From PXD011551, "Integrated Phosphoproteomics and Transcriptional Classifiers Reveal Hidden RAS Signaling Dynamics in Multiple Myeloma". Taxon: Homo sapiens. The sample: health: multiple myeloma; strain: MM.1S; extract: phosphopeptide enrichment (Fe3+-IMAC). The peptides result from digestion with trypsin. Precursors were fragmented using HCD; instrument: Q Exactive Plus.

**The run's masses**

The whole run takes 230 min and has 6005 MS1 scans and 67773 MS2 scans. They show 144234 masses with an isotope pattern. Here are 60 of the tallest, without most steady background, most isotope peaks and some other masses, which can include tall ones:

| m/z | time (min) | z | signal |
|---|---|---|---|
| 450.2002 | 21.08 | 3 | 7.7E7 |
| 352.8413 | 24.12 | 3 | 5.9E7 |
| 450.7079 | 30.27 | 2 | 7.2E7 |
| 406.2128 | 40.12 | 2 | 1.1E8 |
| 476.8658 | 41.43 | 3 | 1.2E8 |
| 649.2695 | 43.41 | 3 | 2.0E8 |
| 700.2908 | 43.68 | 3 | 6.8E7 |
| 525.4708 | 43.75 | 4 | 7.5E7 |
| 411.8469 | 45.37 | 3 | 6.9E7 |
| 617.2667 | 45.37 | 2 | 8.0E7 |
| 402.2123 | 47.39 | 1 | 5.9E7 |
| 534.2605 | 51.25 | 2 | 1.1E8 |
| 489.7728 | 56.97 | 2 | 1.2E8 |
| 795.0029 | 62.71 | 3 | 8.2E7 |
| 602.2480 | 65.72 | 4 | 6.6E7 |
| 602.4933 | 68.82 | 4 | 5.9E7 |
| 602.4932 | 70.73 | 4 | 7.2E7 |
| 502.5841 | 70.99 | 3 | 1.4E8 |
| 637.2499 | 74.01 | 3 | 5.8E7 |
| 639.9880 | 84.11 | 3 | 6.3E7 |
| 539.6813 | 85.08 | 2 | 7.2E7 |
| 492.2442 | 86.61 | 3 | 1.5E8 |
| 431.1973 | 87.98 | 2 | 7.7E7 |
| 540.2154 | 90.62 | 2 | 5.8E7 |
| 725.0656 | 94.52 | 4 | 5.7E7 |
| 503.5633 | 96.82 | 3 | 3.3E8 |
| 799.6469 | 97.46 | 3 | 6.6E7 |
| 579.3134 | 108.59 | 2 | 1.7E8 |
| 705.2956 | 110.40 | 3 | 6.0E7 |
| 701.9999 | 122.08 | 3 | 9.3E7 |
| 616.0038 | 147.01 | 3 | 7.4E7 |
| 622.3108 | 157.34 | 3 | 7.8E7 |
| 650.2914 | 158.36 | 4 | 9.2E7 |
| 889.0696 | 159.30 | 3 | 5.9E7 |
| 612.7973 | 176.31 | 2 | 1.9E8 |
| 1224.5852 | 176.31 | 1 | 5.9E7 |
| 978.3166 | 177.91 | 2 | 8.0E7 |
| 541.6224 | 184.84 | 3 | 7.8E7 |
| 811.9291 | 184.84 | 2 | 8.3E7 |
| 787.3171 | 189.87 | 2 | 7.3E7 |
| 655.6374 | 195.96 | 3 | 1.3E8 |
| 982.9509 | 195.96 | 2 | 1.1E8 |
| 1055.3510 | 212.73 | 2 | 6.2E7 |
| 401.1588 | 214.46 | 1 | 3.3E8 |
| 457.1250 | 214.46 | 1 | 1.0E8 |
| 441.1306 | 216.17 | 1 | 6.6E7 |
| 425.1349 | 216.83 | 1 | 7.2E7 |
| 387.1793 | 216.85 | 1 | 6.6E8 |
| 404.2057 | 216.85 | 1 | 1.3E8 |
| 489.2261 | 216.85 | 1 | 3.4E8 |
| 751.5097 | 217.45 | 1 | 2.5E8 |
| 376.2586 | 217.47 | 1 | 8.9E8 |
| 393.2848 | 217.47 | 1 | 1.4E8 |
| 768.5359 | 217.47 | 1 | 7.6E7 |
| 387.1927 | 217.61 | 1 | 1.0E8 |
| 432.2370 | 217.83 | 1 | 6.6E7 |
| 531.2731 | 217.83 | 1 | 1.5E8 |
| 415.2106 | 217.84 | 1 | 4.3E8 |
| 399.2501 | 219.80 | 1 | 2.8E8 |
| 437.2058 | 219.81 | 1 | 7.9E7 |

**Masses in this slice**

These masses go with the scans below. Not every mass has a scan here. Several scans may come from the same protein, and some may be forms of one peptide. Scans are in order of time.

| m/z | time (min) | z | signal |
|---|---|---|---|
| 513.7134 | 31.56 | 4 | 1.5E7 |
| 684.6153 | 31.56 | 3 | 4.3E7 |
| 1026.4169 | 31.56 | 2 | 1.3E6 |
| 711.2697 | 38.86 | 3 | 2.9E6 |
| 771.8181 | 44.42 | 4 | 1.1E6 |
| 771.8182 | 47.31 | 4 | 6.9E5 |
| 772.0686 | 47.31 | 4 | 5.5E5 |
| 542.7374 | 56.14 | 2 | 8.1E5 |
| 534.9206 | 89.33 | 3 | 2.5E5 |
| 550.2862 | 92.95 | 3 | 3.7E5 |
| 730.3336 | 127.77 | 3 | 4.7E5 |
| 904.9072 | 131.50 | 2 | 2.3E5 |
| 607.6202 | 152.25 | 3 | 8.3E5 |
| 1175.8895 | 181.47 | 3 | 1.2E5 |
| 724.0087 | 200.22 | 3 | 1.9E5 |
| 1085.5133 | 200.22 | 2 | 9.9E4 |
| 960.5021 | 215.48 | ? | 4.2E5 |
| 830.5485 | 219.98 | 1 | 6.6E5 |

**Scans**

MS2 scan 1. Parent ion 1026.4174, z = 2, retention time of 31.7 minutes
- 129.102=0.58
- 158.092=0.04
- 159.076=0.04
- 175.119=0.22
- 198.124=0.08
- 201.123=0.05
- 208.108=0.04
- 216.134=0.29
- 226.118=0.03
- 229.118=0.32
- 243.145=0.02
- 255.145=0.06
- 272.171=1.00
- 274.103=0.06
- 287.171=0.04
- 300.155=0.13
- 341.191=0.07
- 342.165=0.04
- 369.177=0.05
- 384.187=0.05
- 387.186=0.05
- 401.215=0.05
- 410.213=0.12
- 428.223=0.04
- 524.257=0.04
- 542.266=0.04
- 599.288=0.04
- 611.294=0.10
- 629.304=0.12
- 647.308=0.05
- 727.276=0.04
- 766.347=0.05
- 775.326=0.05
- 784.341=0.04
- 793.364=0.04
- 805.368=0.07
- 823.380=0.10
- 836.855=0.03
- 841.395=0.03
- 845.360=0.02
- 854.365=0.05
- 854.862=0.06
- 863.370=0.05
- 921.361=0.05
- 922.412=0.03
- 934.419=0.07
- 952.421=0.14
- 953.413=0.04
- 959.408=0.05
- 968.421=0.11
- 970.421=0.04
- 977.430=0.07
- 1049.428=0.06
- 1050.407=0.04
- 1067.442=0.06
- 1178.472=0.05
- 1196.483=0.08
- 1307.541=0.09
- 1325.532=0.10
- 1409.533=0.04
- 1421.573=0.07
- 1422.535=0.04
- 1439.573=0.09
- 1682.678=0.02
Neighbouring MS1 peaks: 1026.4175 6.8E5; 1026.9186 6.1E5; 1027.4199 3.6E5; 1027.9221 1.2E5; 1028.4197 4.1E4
Likeliest peptide: IDASKNEEDEGHSNSS(+79.97)PR
Assignment confidence: 0.98
Source protein: Heterogeneous nuclear ribonucleoprotein D0 (HNRNPD, Q14103)
Fragment matches: [(272.171, "y2"), (229.118, "b2"), (216.134, "internal-SK"), (175.119, "y1"), (952.421, "y9-98"), (300.155, "b3"), (629.304, "y6-98"), (1325.532, "y12-98"), (823.380, "y8-98"), (1439.573, "y13-98"), (1307.541, "b12-18"), (1196.483, "y11-98"), (198.124, "internal-SK-18"), (341.191, "y3-98"), (977.430, "prec-98(2+)"), (255.145, "y2-17"), (274.103, "internal-DAS"), (1067.442, "y10-98"), (369.177, "b4-18"), (201.123, "a2"), (401.215, "internal-ASKN"), (921.361, "y8"), (387.186, "b4"), (863.370, "y16-98(2+)"), (159.076, "internal-AS"), (784.341, "y14-98(2+)"), (287.171, "internal-ASK"), (542.266, "y5-98"), (428.223, "y4-98"), (1050.407, "y9"), (727.276, "y6"), (158.092, "y1-17"), (1682.678, "b16-98"), (243.145, "internal-KN")]

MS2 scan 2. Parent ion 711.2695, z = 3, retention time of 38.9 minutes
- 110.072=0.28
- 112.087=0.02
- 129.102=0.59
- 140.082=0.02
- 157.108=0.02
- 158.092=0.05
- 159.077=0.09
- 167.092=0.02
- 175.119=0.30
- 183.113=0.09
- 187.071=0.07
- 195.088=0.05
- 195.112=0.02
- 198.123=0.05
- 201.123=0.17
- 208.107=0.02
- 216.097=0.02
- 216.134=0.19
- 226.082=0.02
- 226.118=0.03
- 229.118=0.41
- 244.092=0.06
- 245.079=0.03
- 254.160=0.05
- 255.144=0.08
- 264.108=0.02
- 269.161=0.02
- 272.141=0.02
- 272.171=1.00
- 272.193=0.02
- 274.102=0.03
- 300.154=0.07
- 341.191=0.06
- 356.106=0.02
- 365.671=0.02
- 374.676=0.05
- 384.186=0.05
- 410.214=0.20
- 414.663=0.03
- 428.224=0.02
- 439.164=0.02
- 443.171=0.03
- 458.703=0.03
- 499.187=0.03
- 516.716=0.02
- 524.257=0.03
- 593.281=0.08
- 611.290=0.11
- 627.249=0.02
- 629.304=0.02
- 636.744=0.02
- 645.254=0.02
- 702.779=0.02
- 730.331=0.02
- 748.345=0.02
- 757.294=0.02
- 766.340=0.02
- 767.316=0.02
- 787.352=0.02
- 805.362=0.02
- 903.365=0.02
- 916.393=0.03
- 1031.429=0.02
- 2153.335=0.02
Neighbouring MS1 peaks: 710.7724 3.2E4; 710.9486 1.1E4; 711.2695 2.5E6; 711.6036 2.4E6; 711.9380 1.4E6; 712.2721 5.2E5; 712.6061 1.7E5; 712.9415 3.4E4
Compared with scan 1, this peptide measures about 79.97 Da heavier. Recurring here: that scan's b2, b3, y1 and y2.
Likeliest peptide: IDAS(+79.97)KNEEDEGHSNSS(+79.97)PR
Assignment confidence: 0.60
Also possible: IDASKNEEDEGHS(+79.97)NSS(+79.97)PR (confidence 0.30)
Too few site-determining ions to place the modification firmly.
Source protein: Heterogeneous nuclear ribonucleoprotein D0 (HNRNPD, Q14103)
Fragment matches (first sequence): [(272.171, "y2"), (229.118, "b2"), (175.119, "y1"), (110.072, "Imm-H"), (201.123, "a2"), (159.077, "internal-DA-28"), (255.144, "y2-17"), (187.071, "internal-DA"), (300.154, "b3"), (244.092, "internal-NE"), (341.191, "y3-98"), (158.092, "y1-17"), (254.160, "y2-18"), (195.088, "internal-GH"), (245.079, "internal-ED"), (112.087, "Imm-R-17"), (167.092, "internal-GH-28"), (903.365, "y16-98(2+)"), (629.304, "y6-98"), (157.108, "y1-18"), (428.224, "y4-98"), (226.082, "internal-NE-18"), (216.097, "internal-NE-28")]

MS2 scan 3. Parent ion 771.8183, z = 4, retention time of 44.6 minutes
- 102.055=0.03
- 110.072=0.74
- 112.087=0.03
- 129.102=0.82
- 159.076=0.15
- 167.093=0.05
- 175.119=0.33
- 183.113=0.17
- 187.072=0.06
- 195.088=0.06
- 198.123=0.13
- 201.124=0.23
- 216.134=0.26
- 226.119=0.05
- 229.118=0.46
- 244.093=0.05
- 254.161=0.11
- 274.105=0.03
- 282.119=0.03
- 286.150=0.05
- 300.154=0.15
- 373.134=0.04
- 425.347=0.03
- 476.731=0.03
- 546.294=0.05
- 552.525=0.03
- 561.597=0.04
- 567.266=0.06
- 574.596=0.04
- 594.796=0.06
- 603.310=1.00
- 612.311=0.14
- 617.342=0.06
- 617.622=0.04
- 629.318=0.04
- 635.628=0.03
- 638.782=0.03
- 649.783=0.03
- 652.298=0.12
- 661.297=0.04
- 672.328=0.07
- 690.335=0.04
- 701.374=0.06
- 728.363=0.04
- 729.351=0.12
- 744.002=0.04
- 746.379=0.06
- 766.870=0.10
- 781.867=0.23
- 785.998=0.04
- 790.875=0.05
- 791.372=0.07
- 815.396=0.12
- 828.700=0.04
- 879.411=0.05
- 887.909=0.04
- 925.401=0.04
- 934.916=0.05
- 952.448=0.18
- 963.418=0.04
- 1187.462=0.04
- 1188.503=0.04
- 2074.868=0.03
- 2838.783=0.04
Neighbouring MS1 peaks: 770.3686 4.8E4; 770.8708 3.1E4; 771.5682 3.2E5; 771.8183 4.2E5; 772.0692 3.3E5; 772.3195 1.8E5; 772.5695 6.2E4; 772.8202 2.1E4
Likeliest peptide: IDAS(+79.97)KNEEDEGHSNSSPRHS(+79.97)EAATAQR selected as M+1
Assignment confidence: 0.35
Also possible: IDASKNEEDEGHSNSS(+79.97)PRHS(+79.97)EAATAQR selected as M+1 (confidence 0.30); IDASKNEEDEGHS(+79.97)NSSPRHS(+79.97)EAATAQR selected as M+1 (confidence 0.10); IDAS(+79.97)KNEEDEGHSNSS(+79.97)PRHSEAATAQR selected as M+1 (confidence 0.05)
Too few site-determining ions to place the modification firmly.
Source protein: Heterogeneous nuclear ribonucleoprotein D0 (HNRNPD, Q14103)
Fragment matches (first sequence): [(603.310, "y11-98(2+)"), (110.072, "Imm-H"), (229.118, "b2"), (175.119, "y1"), (201.124, "a2"), (952.448, "y9-98"), (159.076, "internal-DA-28"), (300.154, "b3"), (729.351, "y7-17"), (815.396, "y8-98"), (652.298, "y11(2+)"), (254.161, "internal-PR"), (791.372, "y15-98(2+) isotope"), (746.379, "y7"), (195.088, "internal-GH"), (187.072, "internal-DA"), (617.342, "y6"), (244.093, "internal-NE"), (790.875, "y15-98(2+)"), (546.294, "y5"), (286.150, "y2-17"), (167.093, "internal-GH-28"), (728.363, "y7-18"), (373.134, "internal-NEE"), (887.909, "y17-98(2+)"), (690.335, "y13-98(2+)"), (282.119, "internal-GHS"), (476.731, "y9-98(2+)"), (102.055, "Imm-E"), (112.087, "Imm-R-17")]

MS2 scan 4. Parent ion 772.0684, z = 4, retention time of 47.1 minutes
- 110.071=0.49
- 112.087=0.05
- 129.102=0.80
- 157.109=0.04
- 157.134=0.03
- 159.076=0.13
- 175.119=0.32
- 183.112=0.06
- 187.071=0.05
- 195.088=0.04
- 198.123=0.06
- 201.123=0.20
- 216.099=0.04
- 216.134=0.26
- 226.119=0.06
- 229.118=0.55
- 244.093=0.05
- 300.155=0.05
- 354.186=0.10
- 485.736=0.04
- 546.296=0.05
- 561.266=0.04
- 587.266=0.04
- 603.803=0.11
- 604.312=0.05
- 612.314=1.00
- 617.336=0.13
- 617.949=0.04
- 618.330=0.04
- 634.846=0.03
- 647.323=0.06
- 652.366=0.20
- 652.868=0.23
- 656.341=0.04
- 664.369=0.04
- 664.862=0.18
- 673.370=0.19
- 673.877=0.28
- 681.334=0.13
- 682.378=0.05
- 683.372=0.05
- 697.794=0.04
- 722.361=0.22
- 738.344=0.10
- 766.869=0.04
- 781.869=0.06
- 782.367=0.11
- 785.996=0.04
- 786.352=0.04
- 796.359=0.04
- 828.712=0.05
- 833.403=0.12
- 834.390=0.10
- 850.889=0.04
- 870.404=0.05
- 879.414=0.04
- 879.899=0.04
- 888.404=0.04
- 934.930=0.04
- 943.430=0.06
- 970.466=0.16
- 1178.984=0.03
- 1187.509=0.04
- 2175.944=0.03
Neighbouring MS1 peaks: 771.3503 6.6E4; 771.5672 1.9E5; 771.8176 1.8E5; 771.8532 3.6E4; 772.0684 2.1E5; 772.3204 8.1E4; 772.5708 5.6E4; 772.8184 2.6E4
Likeliest peptide: IDASKNEEDEGHS(+79.97)NSS(+79.97)PRHSEAATAQR selected as M+2
Assignment confidence: 0.45
Also possible: IDAS(+79.97)KNEEDEGHSNSS(+79.97)PRHSEAATAQR selected as M+2 (confidence 0.35)
Too few site-determining ions to place the modification firmly.
Source protein: Heterogeneous nuclear ribonucleoprotein D0 (HNRNPD, Q14103), if the peptide is right
Fragment matches (first sequence): [(612.314, "y11(2+)"), (229.118, "b2"), (110.071, "Imm-H"), (175.119, "y1"), (216.134, "internal-SK"), (201.123, "a2"), (970.466, "y9"), (617.336, "y6"), (159.076, "internal-AS"), (833.403, "y8"), (603.803, "y11-17(2+)"), (198.123, "internal-SK-18"), (187.071, "internal-DA"), (112.087, "Imm-R-17"), (546.296, "y5"), (300.155, "b3"), (244.093, "internal-NE"), (485.736, "y9(2+)"), (195.088, "internal-GH"), (796.359, "y14(2+)"), (697.794, "b13-98(2+)"), (157.109, "y1-18"), (216.099, "internal-NE-28"), (1178.984, "y21-98(2+)")]

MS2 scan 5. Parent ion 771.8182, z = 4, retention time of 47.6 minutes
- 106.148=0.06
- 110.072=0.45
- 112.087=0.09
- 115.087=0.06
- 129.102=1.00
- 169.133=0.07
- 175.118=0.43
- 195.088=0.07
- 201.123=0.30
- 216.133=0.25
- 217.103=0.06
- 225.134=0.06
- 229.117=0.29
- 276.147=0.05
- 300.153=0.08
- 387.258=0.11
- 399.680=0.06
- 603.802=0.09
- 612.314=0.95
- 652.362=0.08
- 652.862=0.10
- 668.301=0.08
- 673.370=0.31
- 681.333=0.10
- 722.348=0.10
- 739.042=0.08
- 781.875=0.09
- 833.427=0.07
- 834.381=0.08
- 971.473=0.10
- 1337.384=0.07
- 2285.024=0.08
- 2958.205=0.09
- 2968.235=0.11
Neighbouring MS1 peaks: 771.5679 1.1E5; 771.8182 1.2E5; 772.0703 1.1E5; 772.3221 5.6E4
Likeliest peptide: IDAS(+79.97)KNEEDEGHSNSS(+79.97)PRHSEAATAQR selected as M+1
Assignment confidence: 0.25
Also possible: IDASKNEEDEGHS(+79.97)NSS(+79.97)PRHSEAATAQR selected as M+1 (confidence 0.15); IDASKNEEDEGHSNS(+79.97)S(+79.97)PRHSEAATAQR selected as M+1 (confidence 0.10)
Too few site-determining ions to place the modification firmly.
Source protein: Heterogeneous nuclear ribonucleoprotein D0 (HNRNPD, Q14103), if the peptide is right
Fragment matches (first sequence): [(612.314, "y11(2+)"), (110.072, "Imm-H"), (175.118, "y1"), (201.123, "a2"), (229.117, "b2"), (112.087, "Imm-R-17"), (603.802, "y11-17(2+)"), (300.153, "b3"), (195.088, "internal-GH")]

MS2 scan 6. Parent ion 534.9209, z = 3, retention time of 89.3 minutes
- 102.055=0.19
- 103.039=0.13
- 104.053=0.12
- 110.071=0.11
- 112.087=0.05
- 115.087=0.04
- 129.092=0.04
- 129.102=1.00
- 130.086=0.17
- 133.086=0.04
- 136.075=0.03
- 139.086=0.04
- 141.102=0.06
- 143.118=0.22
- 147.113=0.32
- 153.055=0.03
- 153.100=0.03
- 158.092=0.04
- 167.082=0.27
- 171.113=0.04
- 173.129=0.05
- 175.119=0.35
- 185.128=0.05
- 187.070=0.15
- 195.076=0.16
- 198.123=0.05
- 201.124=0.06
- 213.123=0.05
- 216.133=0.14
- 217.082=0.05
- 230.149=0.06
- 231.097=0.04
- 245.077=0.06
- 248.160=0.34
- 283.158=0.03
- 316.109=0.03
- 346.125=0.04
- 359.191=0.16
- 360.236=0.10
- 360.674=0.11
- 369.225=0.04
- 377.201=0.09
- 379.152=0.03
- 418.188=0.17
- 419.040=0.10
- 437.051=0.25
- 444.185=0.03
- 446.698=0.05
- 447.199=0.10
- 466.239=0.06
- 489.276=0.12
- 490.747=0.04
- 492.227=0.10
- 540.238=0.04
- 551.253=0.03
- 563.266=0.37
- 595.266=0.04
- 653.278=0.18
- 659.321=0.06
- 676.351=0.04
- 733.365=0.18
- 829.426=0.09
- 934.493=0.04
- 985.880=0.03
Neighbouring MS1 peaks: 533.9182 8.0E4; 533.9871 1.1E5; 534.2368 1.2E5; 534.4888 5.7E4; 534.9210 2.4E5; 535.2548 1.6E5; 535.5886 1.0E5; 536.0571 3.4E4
Likeliest peptide: KSKS(+79.97)MDLGIADETK
Assignment confidence: 0.75
Also possible: KS(+79.97)KSMDLGIADETK (confidence 0.25)
Too few site-determining ions to place the modification firmly.
Source protein: Partitioning defective 3 homolog (PARD3, Q8TEW0)
Fragment matches (first sequence): [(129.102, "y1-18"), (563.266, "y5"), (248.160, "y2"), (147.113, "y1"), (102.055, "Imm-E"), (733.365, "y7"), (130.086, "y1-17"), (359.191, "y3-18"), (216.133, "b2"), (104.053, "Imm-M"), (492.227, "y4"), (829.426, "b8-98"), (377.201, "y3"), (230.149, "y2-18"), (659.321, "b6-98"), (198.123, "b2-18"), (676.351, "y6"), (346.125, "internal-DET"), (379.152, "b6(2+)")]

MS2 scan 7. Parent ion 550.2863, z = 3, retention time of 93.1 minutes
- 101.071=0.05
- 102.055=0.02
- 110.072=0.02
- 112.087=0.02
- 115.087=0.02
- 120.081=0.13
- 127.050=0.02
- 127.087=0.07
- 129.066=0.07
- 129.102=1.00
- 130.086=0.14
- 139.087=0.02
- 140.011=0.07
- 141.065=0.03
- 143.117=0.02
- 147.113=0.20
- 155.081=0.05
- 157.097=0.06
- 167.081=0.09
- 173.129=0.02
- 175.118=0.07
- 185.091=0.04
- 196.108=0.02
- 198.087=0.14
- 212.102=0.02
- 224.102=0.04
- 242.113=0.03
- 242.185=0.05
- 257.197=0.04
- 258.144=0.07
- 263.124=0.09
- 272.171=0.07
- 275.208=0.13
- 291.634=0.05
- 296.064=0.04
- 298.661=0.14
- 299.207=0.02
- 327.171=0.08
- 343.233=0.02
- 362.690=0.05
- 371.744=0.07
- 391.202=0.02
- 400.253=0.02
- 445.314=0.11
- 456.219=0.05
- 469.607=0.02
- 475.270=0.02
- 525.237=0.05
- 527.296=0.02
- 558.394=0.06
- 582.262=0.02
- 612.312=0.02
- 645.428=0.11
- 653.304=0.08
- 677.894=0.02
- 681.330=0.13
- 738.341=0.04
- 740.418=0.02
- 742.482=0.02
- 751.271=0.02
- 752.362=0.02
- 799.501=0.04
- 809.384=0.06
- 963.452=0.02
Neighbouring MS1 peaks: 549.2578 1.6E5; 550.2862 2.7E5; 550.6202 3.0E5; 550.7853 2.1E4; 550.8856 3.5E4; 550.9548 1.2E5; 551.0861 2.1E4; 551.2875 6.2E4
Likeliest peptide: AGS(+79.97)PSRDVGPSLGLKK
Assignment confidence: 0.98
Source protein: Partitioning defective 3 homolog (PARD3, Q8TEW0)
Fragment matches: [(129.102, "y1-18"), (147.113, "y1"), (130.086, "y1-17"), (198.087, "b3-98"), (275.208, "y2"), (445.314, "y4"), (645.428, "y6"), (653.304, "b7-98"), (129.066, "b2"), (371.744, "y7(2+)"), (258.144, "internal-SLG"), (809.384, "b9-98"), (558.394, "y5"), (101.071, "a2"), (456.219, "internal-PSRD"), (296.064, "b3"), (224.102, "internal-GPS-18"), (799.501, "y8"), (257.197, "y2-18"), (242.113, "internal-GPS"), (742.482, "y7"), (740.418, "y15-98(2+)"), (612.312, "internal-PSRDVG"), (751.271, "b7"), (299.207, "internal-GLK"), (112.087, "Imm-R-17"), (400.253, "y8(2+)"), (752.362, "b8-98")]

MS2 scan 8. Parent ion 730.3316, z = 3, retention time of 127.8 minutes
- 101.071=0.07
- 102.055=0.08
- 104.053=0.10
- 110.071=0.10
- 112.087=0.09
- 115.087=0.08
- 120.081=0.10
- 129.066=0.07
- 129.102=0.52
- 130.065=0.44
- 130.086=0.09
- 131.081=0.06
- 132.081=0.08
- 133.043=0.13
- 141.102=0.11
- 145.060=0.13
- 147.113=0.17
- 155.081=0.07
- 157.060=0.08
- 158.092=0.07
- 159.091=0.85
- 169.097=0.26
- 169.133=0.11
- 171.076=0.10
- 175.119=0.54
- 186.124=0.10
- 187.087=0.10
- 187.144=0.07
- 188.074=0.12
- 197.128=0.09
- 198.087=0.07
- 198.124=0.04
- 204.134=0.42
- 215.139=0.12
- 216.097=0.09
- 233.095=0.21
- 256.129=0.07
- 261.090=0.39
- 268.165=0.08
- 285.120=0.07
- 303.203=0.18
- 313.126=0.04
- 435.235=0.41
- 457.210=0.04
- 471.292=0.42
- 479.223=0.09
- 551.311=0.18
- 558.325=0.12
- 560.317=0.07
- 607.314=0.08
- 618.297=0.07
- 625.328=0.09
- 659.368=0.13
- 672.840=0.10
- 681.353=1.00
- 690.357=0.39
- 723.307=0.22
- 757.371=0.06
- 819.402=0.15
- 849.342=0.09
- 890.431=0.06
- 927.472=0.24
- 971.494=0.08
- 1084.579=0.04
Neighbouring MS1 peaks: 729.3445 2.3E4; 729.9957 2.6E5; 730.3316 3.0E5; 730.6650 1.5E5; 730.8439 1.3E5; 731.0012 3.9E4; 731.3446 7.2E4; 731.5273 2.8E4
Likeliest peptide: KSSS(+79.97)GPVWSGASSAC(+57.02)TSPAVGK selected as M+1
Assignment confidence: 0.35
Also possible: KS(+79.97)SSGPVWSGASSAC(+57.02)TSPAVGK selected as M+1 (confidence 0.30); KSS(+79.97)SGPVWSGASSAC(+57.02)TSPAVGK selected as M+1 (confidence 0.25)
Too few site-determining ions to place the modification firmly.
Source protein: G2 and S phase-expressed protein 1 (GTSE1, Q9NYZ3)
Fragment matches (first sequence): [(159.091, "Imm-W"), (129.102, "y1-18"), (471.292, "y5"), (204.134, "y2"), (723.307, "b7"), (303.203, "y3"), (147.113, "y1"), (819.402, "y8"), (659.368, "y7"), (133.043, "Imm-C(cam)"), (558.325, "y6"), (186.124, "y2-18"), (216.097, "internal-SGA"), (130.086, "y1-17"), (625.328, "b7-98"), (268.165, "internal-PAV"), (198.087, "internal-SGA-18"), (256.129, "internal-SPA"), (890.431, "y9"), (198.124, "b2-18")]

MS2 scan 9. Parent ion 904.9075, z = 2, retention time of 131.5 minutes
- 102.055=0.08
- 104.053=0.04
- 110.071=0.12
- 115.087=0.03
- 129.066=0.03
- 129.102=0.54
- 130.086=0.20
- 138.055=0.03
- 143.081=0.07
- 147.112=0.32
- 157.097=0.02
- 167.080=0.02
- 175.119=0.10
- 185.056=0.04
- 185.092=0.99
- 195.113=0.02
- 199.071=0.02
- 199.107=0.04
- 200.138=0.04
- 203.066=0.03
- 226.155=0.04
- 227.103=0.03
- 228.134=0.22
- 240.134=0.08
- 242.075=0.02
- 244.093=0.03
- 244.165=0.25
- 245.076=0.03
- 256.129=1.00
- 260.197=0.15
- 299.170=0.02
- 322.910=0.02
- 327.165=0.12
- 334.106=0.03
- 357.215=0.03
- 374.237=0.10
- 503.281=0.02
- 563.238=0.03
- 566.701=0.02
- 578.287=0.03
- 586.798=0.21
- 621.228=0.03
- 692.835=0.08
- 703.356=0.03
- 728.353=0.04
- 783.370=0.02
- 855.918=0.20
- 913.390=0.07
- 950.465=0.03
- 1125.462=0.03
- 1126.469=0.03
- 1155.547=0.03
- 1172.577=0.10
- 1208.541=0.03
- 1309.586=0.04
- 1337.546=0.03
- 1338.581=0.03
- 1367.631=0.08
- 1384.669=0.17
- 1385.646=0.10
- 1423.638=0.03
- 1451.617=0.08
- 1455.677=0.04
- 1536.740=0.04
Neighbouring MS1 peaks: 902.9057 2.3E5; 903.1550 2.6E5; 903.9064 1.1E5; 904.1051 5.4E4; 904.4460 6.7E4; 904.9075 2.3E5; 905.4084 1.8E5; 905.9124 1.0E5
Likeliest peptide: (+42.01)-AAAAPDSRVS(+79.97)EEENLK
Assignment confidence: 0.50
Also possible: (+42.01)-AAAAPDS(+79.97)RVSEEENLK (confidence 0.50)
Too few site-determining ions to place the modification firmly.
Source protein: RRP15-like protein (RRP15, Q9Y3B9)
Fragment matches (first sequence): [(256.129, "b3"), (185.092, "b2"), (129.102, "y1-18"), (147.112, "y1"), (228.134, "a3"), (586.798, "y10-98(2+)"), (130.086, "y1-17"), (855.918, "prec-98(2+)"), (1384.669, "y12-98"), (260.197, "y2"), (327.165, "b4"), (374.237, "y3"), (1172.577, "y10-98"), (692.835, "y12-98(2+)"), (102.055, "Imm-E"), (240.134, "internal-AAP"), (143.081, "internal-AA"), (185.056, "internal-DS-18"), (728.353, "y13-98(2+)"), (1208.541, "b12-98"), (950.465, "b10-98"), (244.093, "internal-EN"), (357.215, "y3-17"), (203.066, "internal-DS"), (115.087, "internal-AA-28"), (503.281, "y4"), (157.097, "a2"), (167.080, "b2-18"), (299.170, "a4")]

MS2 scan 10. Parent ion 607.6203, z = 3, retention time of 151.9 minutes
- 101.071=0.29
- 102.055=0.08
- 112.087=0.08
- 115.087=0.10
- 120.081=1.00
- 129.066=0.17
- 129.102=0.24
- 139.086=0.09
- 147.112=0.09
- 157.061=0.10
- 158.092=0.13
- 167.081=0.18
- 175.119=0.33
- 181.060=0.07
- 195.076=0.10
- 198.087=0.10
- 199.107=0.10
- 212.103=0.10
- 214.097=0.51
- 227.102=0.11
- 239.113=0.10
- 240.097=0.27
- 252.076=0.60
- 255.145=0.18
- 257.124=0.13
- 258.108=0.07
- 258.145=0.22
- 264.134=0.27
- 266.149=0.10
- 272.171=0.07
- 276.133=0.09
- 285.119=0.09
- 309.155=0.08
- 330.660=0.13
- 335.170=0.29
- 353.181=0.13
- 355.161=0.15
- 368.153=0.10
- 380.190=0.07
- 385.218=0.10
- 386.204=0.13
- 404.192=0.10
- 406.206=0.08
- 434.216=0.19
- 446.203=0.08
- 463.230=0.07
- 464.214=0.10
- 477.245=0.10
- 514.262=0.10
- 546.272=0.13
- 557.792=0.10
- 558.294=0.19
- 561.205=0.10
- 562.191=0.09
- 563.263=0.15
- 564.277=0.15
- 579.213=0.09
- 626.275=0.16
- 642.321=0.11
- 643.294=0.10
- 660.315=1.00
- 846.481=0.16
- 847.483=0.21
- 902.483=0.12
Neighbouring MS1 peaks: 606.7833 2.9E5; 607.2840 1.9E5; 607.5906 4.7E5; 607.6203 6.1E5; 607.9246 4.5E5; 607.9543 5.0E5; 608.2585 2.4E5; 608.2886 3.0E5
Likeliest peptide: AAS(+79.97)PPASASDLIEQQQK
Assignment confidence: 0.80
Source protein: Striatin-interacting protein 1 (STRIP1, Q5VSL9), if the peptide is right
Fragment matches: [(101.071, "Imm-Q"), (129.102, "y1-18"), (258.145, "y2-17"), (564.277, "b7-98"), (386.204, "y3-17"), (642.321, "y5-18"), (477.245, "b6-98"), (115.087, "a2"), (643.294, "y5-17"), (212.103, "b3-98"), (514.262, "y4-17"), (385.218, "y3-18"), (266.149, "y4(2+)"), (147.112, "y1"), (406.206, "b5-98"), (309.155, "b4-98"), (102.055, "Imm-E")]

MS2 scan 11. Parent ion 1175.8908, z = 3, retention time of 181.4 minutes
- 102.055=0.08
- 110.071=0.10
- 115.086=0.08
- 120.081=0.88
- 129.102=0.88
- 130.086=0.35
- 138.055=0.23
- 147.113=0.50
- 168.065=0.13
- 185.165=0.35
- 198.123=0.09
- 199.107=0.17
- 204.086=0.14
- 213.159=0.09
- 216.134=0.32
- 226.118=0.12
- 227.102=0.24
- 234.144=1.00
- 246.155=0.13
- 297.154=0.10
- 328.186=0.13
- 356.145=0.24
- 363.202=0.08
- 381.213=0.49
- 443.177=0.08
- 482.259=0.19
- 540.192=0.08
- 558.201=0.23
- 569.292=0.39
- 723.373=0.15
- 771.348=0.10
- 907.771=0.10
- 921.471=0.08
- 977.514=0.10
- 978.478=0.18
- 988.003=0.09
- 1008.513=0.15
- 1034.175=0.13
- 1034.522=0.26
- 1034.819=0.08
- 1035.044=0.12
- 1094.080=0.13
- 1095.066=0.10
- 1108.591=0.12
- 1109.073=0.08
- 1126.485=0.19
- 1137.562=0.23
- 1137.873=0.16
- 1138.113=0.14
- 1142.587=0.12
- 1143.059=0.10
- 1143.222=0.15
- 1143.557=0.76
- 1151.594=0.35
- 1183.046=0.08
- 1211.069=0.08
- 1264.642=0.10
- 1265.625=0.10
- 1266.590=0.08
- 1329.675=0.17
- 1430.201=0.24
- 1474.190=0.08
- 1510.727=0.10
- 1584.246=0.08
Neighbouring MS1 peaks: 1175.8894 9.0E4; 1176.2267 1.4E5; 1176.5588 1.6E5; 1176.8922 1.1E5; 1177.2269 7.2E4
Likeliest peptide: LVDVS(+79.97)PDRGSPPSRVPQALNFSPEESDSTFSK
Assignment confidence: 0.65
Also possible: LVDVSPDRGS(+79.97)PPSRVPQALNFSPEESDSTFSK (confidence 0.20)
Too few site-determining ions to place the modification firmly.
Source protein: G2 and S phase-expressed protein 1 (GTSE1, Q9NYZ3)
Fragment matches (first sequence): [(234.144, "y2"), (120.081, "Imm-F"), (129.102, "y1-18"), (147.113, "y1"), (381.213, "y3"), (569.292, "y5"), (185.165, "a2"), (1151.594, "b22-98(2+)"), (130.086, "y1-17"), (216.134, "y2-18"), (356.145, "internal-PEE"), (227.102, "internal-PE"), (1430.201, "b27-98(2+)"), (558.201, "internal-PEESD"), (1126.485, "y10"), (482.259, "y4"), (199.107, "internal-PE-28"), (723.373, "b14-98(2+)"), (1143.222, "prec-98(3+)"), (1008.513, "b10-98"), (328.186, "b3"), (226.118, "internal-PQ"), (771.348, "y7"), (1264.642, "b24-98(2+)"), (297.154, "internal-PQA"), (198.123, "internal-PQ-28"), (213.159, "b2"), (102.055, "Imm-E"), (921.471, "b9-98"), (363.202, "y3-18"), (443.177, "internal-SPEE")]

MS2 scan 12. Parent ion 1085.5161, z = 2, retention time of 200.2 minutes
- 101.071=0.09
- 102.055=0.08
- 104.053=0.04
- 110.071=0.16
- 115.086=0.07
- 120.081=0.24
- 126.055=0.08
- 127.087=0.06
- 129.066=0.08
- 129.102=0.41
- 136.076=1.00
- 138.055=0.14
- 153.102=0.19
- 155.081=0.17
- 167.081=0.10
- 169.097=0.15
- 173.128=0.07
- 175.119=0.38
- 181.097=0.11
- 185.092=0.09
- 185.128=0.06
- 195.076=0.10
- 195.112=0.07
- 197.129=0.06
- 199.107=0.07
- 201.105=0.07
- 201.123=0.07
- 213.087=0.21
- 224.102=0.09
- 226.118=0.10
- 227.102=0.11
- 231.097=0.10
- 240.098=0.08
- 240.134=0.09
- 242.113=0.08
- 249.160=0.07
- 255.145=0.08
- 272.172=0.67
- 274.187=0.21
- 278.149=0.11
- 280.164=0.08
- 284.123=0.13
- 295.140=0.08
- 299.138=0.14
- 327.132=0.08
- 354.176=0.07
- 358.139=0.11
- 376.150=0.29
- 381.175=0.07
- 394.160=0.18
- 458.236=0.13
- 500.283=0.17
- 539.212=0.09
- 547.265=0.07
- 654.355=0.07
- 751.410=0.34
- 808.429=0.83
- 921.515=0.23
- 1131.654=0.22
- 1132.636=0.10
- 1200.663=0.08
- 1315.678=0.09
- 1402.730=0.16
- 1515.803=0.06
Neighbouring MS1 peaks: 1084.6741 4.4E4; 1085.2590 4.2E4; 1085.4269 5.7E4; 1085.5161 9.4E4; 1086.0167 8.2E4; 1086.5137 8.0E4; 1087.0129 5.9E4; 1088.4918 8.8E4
Likeliest peptide: ETYYLSDS(+79.97)PLLGPPVGEPR
Assignment confidence: 0.85
Source protein: G2 and S phase-expressed protein 1 (GTSE1, Q9NYZ3)
Fragment matches: [(136.076, "Imm-Y"), (808.429, "y8"), (272.172, "y2"), (175.119, "y1"), (751.410, "y7"), (376.150, "b3-18"), (921.515, "y9"), (1131.654, "y11"), (213.087, "b2-18"), (394.160, "b3"), (155.081, "internal-GP"), (1402.730, "y14-98"), (299.138, "internal-YY-28"), (284.123, "internal-GEP"), (458.236, "y4"), (227.102, "internal-EP"), (231.097, "b2"), (539.212, "b4-18"), (255.145, "y2-17"), (1200.663, "y12-98"), (327.132, "internal-YY"), (102.055, "a1"), (173.128, "internal-LS-28"), (654.355, "y6"), (199.107, "internal-EP-28"), (195.112, "internal-PP"), (201.123, "internal-LS"), (127.087, "internal-GP-28"), (197.129, "internal-PV"), (1515.803, "y15-98")]

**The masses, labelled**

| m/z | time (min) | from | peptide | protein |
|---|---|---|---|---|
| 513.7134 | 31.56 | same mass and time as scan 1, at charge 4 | IDASKNEEDEGHSNSS(+79.97)PR | HNRNPD |
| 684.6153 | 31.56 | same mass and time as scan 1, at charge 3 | IDASKNEEDEGHSNSS(+79.97)PR | HNRNPD |
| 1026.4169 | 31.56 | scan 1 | IDASKNEEDEGHSNSS(+79.97)PR | HNRNPD |
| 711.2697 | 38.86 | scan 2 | IDAS(+79.97)KNEEDEGHSNSS(+79.97)PR (site uncertain) | HNRNPD |
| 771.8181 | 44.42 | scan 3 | IDAS(+79.97)KNEEDEGHSNSSPRHS(+79.97)EAATAQR selected as M+1 (site uncertain) | HNRNPD |
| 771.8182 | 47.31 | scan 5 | IDAS(+79.97)KNEEDEGHSNSS(+79.97)PRHSEAATAQR selected as M+1 (only a guess) | HNRNPD, if the peptide is right |
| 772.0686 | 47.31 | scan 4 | IDASKNEEDEGHS(+79.97)NSS(+79.97)PRHSEAATAQR selected as M+2 (only a guess) | HNRNPD, if the peptide is right |
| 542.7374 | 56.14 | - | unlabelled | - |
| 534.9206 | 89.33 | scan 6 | KSKS(+79.97)MDLGIADETK (site uncertain) | PARD3 |
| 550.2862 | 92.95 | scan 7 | AGS(+79.97)PSRDVGPSLGLKK | PARD3 |
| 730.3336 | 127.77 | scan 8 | KSSS(+79.97)GPVWSGASSAC(+57.02)TSPAVGK selected as M+1 (site uncertain) | GTSE1 |
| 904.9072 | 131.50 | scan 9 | (+42.01)-AAAAPDSRVS(+79.97)EEENLK (site uncertain) | RRP15 |
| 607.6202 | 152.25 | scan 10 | AAS(+79.97)PPASASDLIEQQQK (uncertain) | STRIP1, if the peptide is right |
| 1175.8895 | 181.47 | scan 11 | LVDVS(+79.97)PDRGSPPSRVPQALNFSPEESDSTFSK (site uncertain) | GTSE1 |
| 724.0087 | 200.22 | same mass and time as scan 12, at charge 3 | ETYYLSDS(+79.97)PLLGPPVGEPR | GTSE1 |
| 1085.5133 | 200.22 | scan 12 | ETYYLSDS(+79.97)PLLGPPVGEPR | GTSE1 |
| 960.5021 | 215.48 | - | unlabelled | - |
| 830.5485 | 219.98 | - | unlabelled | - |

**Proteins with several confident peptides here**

- Scans 1, 2 and 3: 2 peptides of Heterogeneous nuclear ribonucleoprotein D0 (HNRNPD, Q14103). These scans cover residues 68-94 of its 355 residues. Scans 4 and 5 may belong here too.
- Scans 6 and 7: 2 peptides of Partitioning defective 3 homolog (PARD3, Q8TEW0). These scans cover residues 849-862 and 871-886 of its 1356 residues.
- Scans 8, 11 and 12: 3 peptides of G2 and S phase-expressed protein 1 (GTSE1, Q9NYZ3). These scans cover residues 164-182, 329-350 and 590-621 of its 739 residues.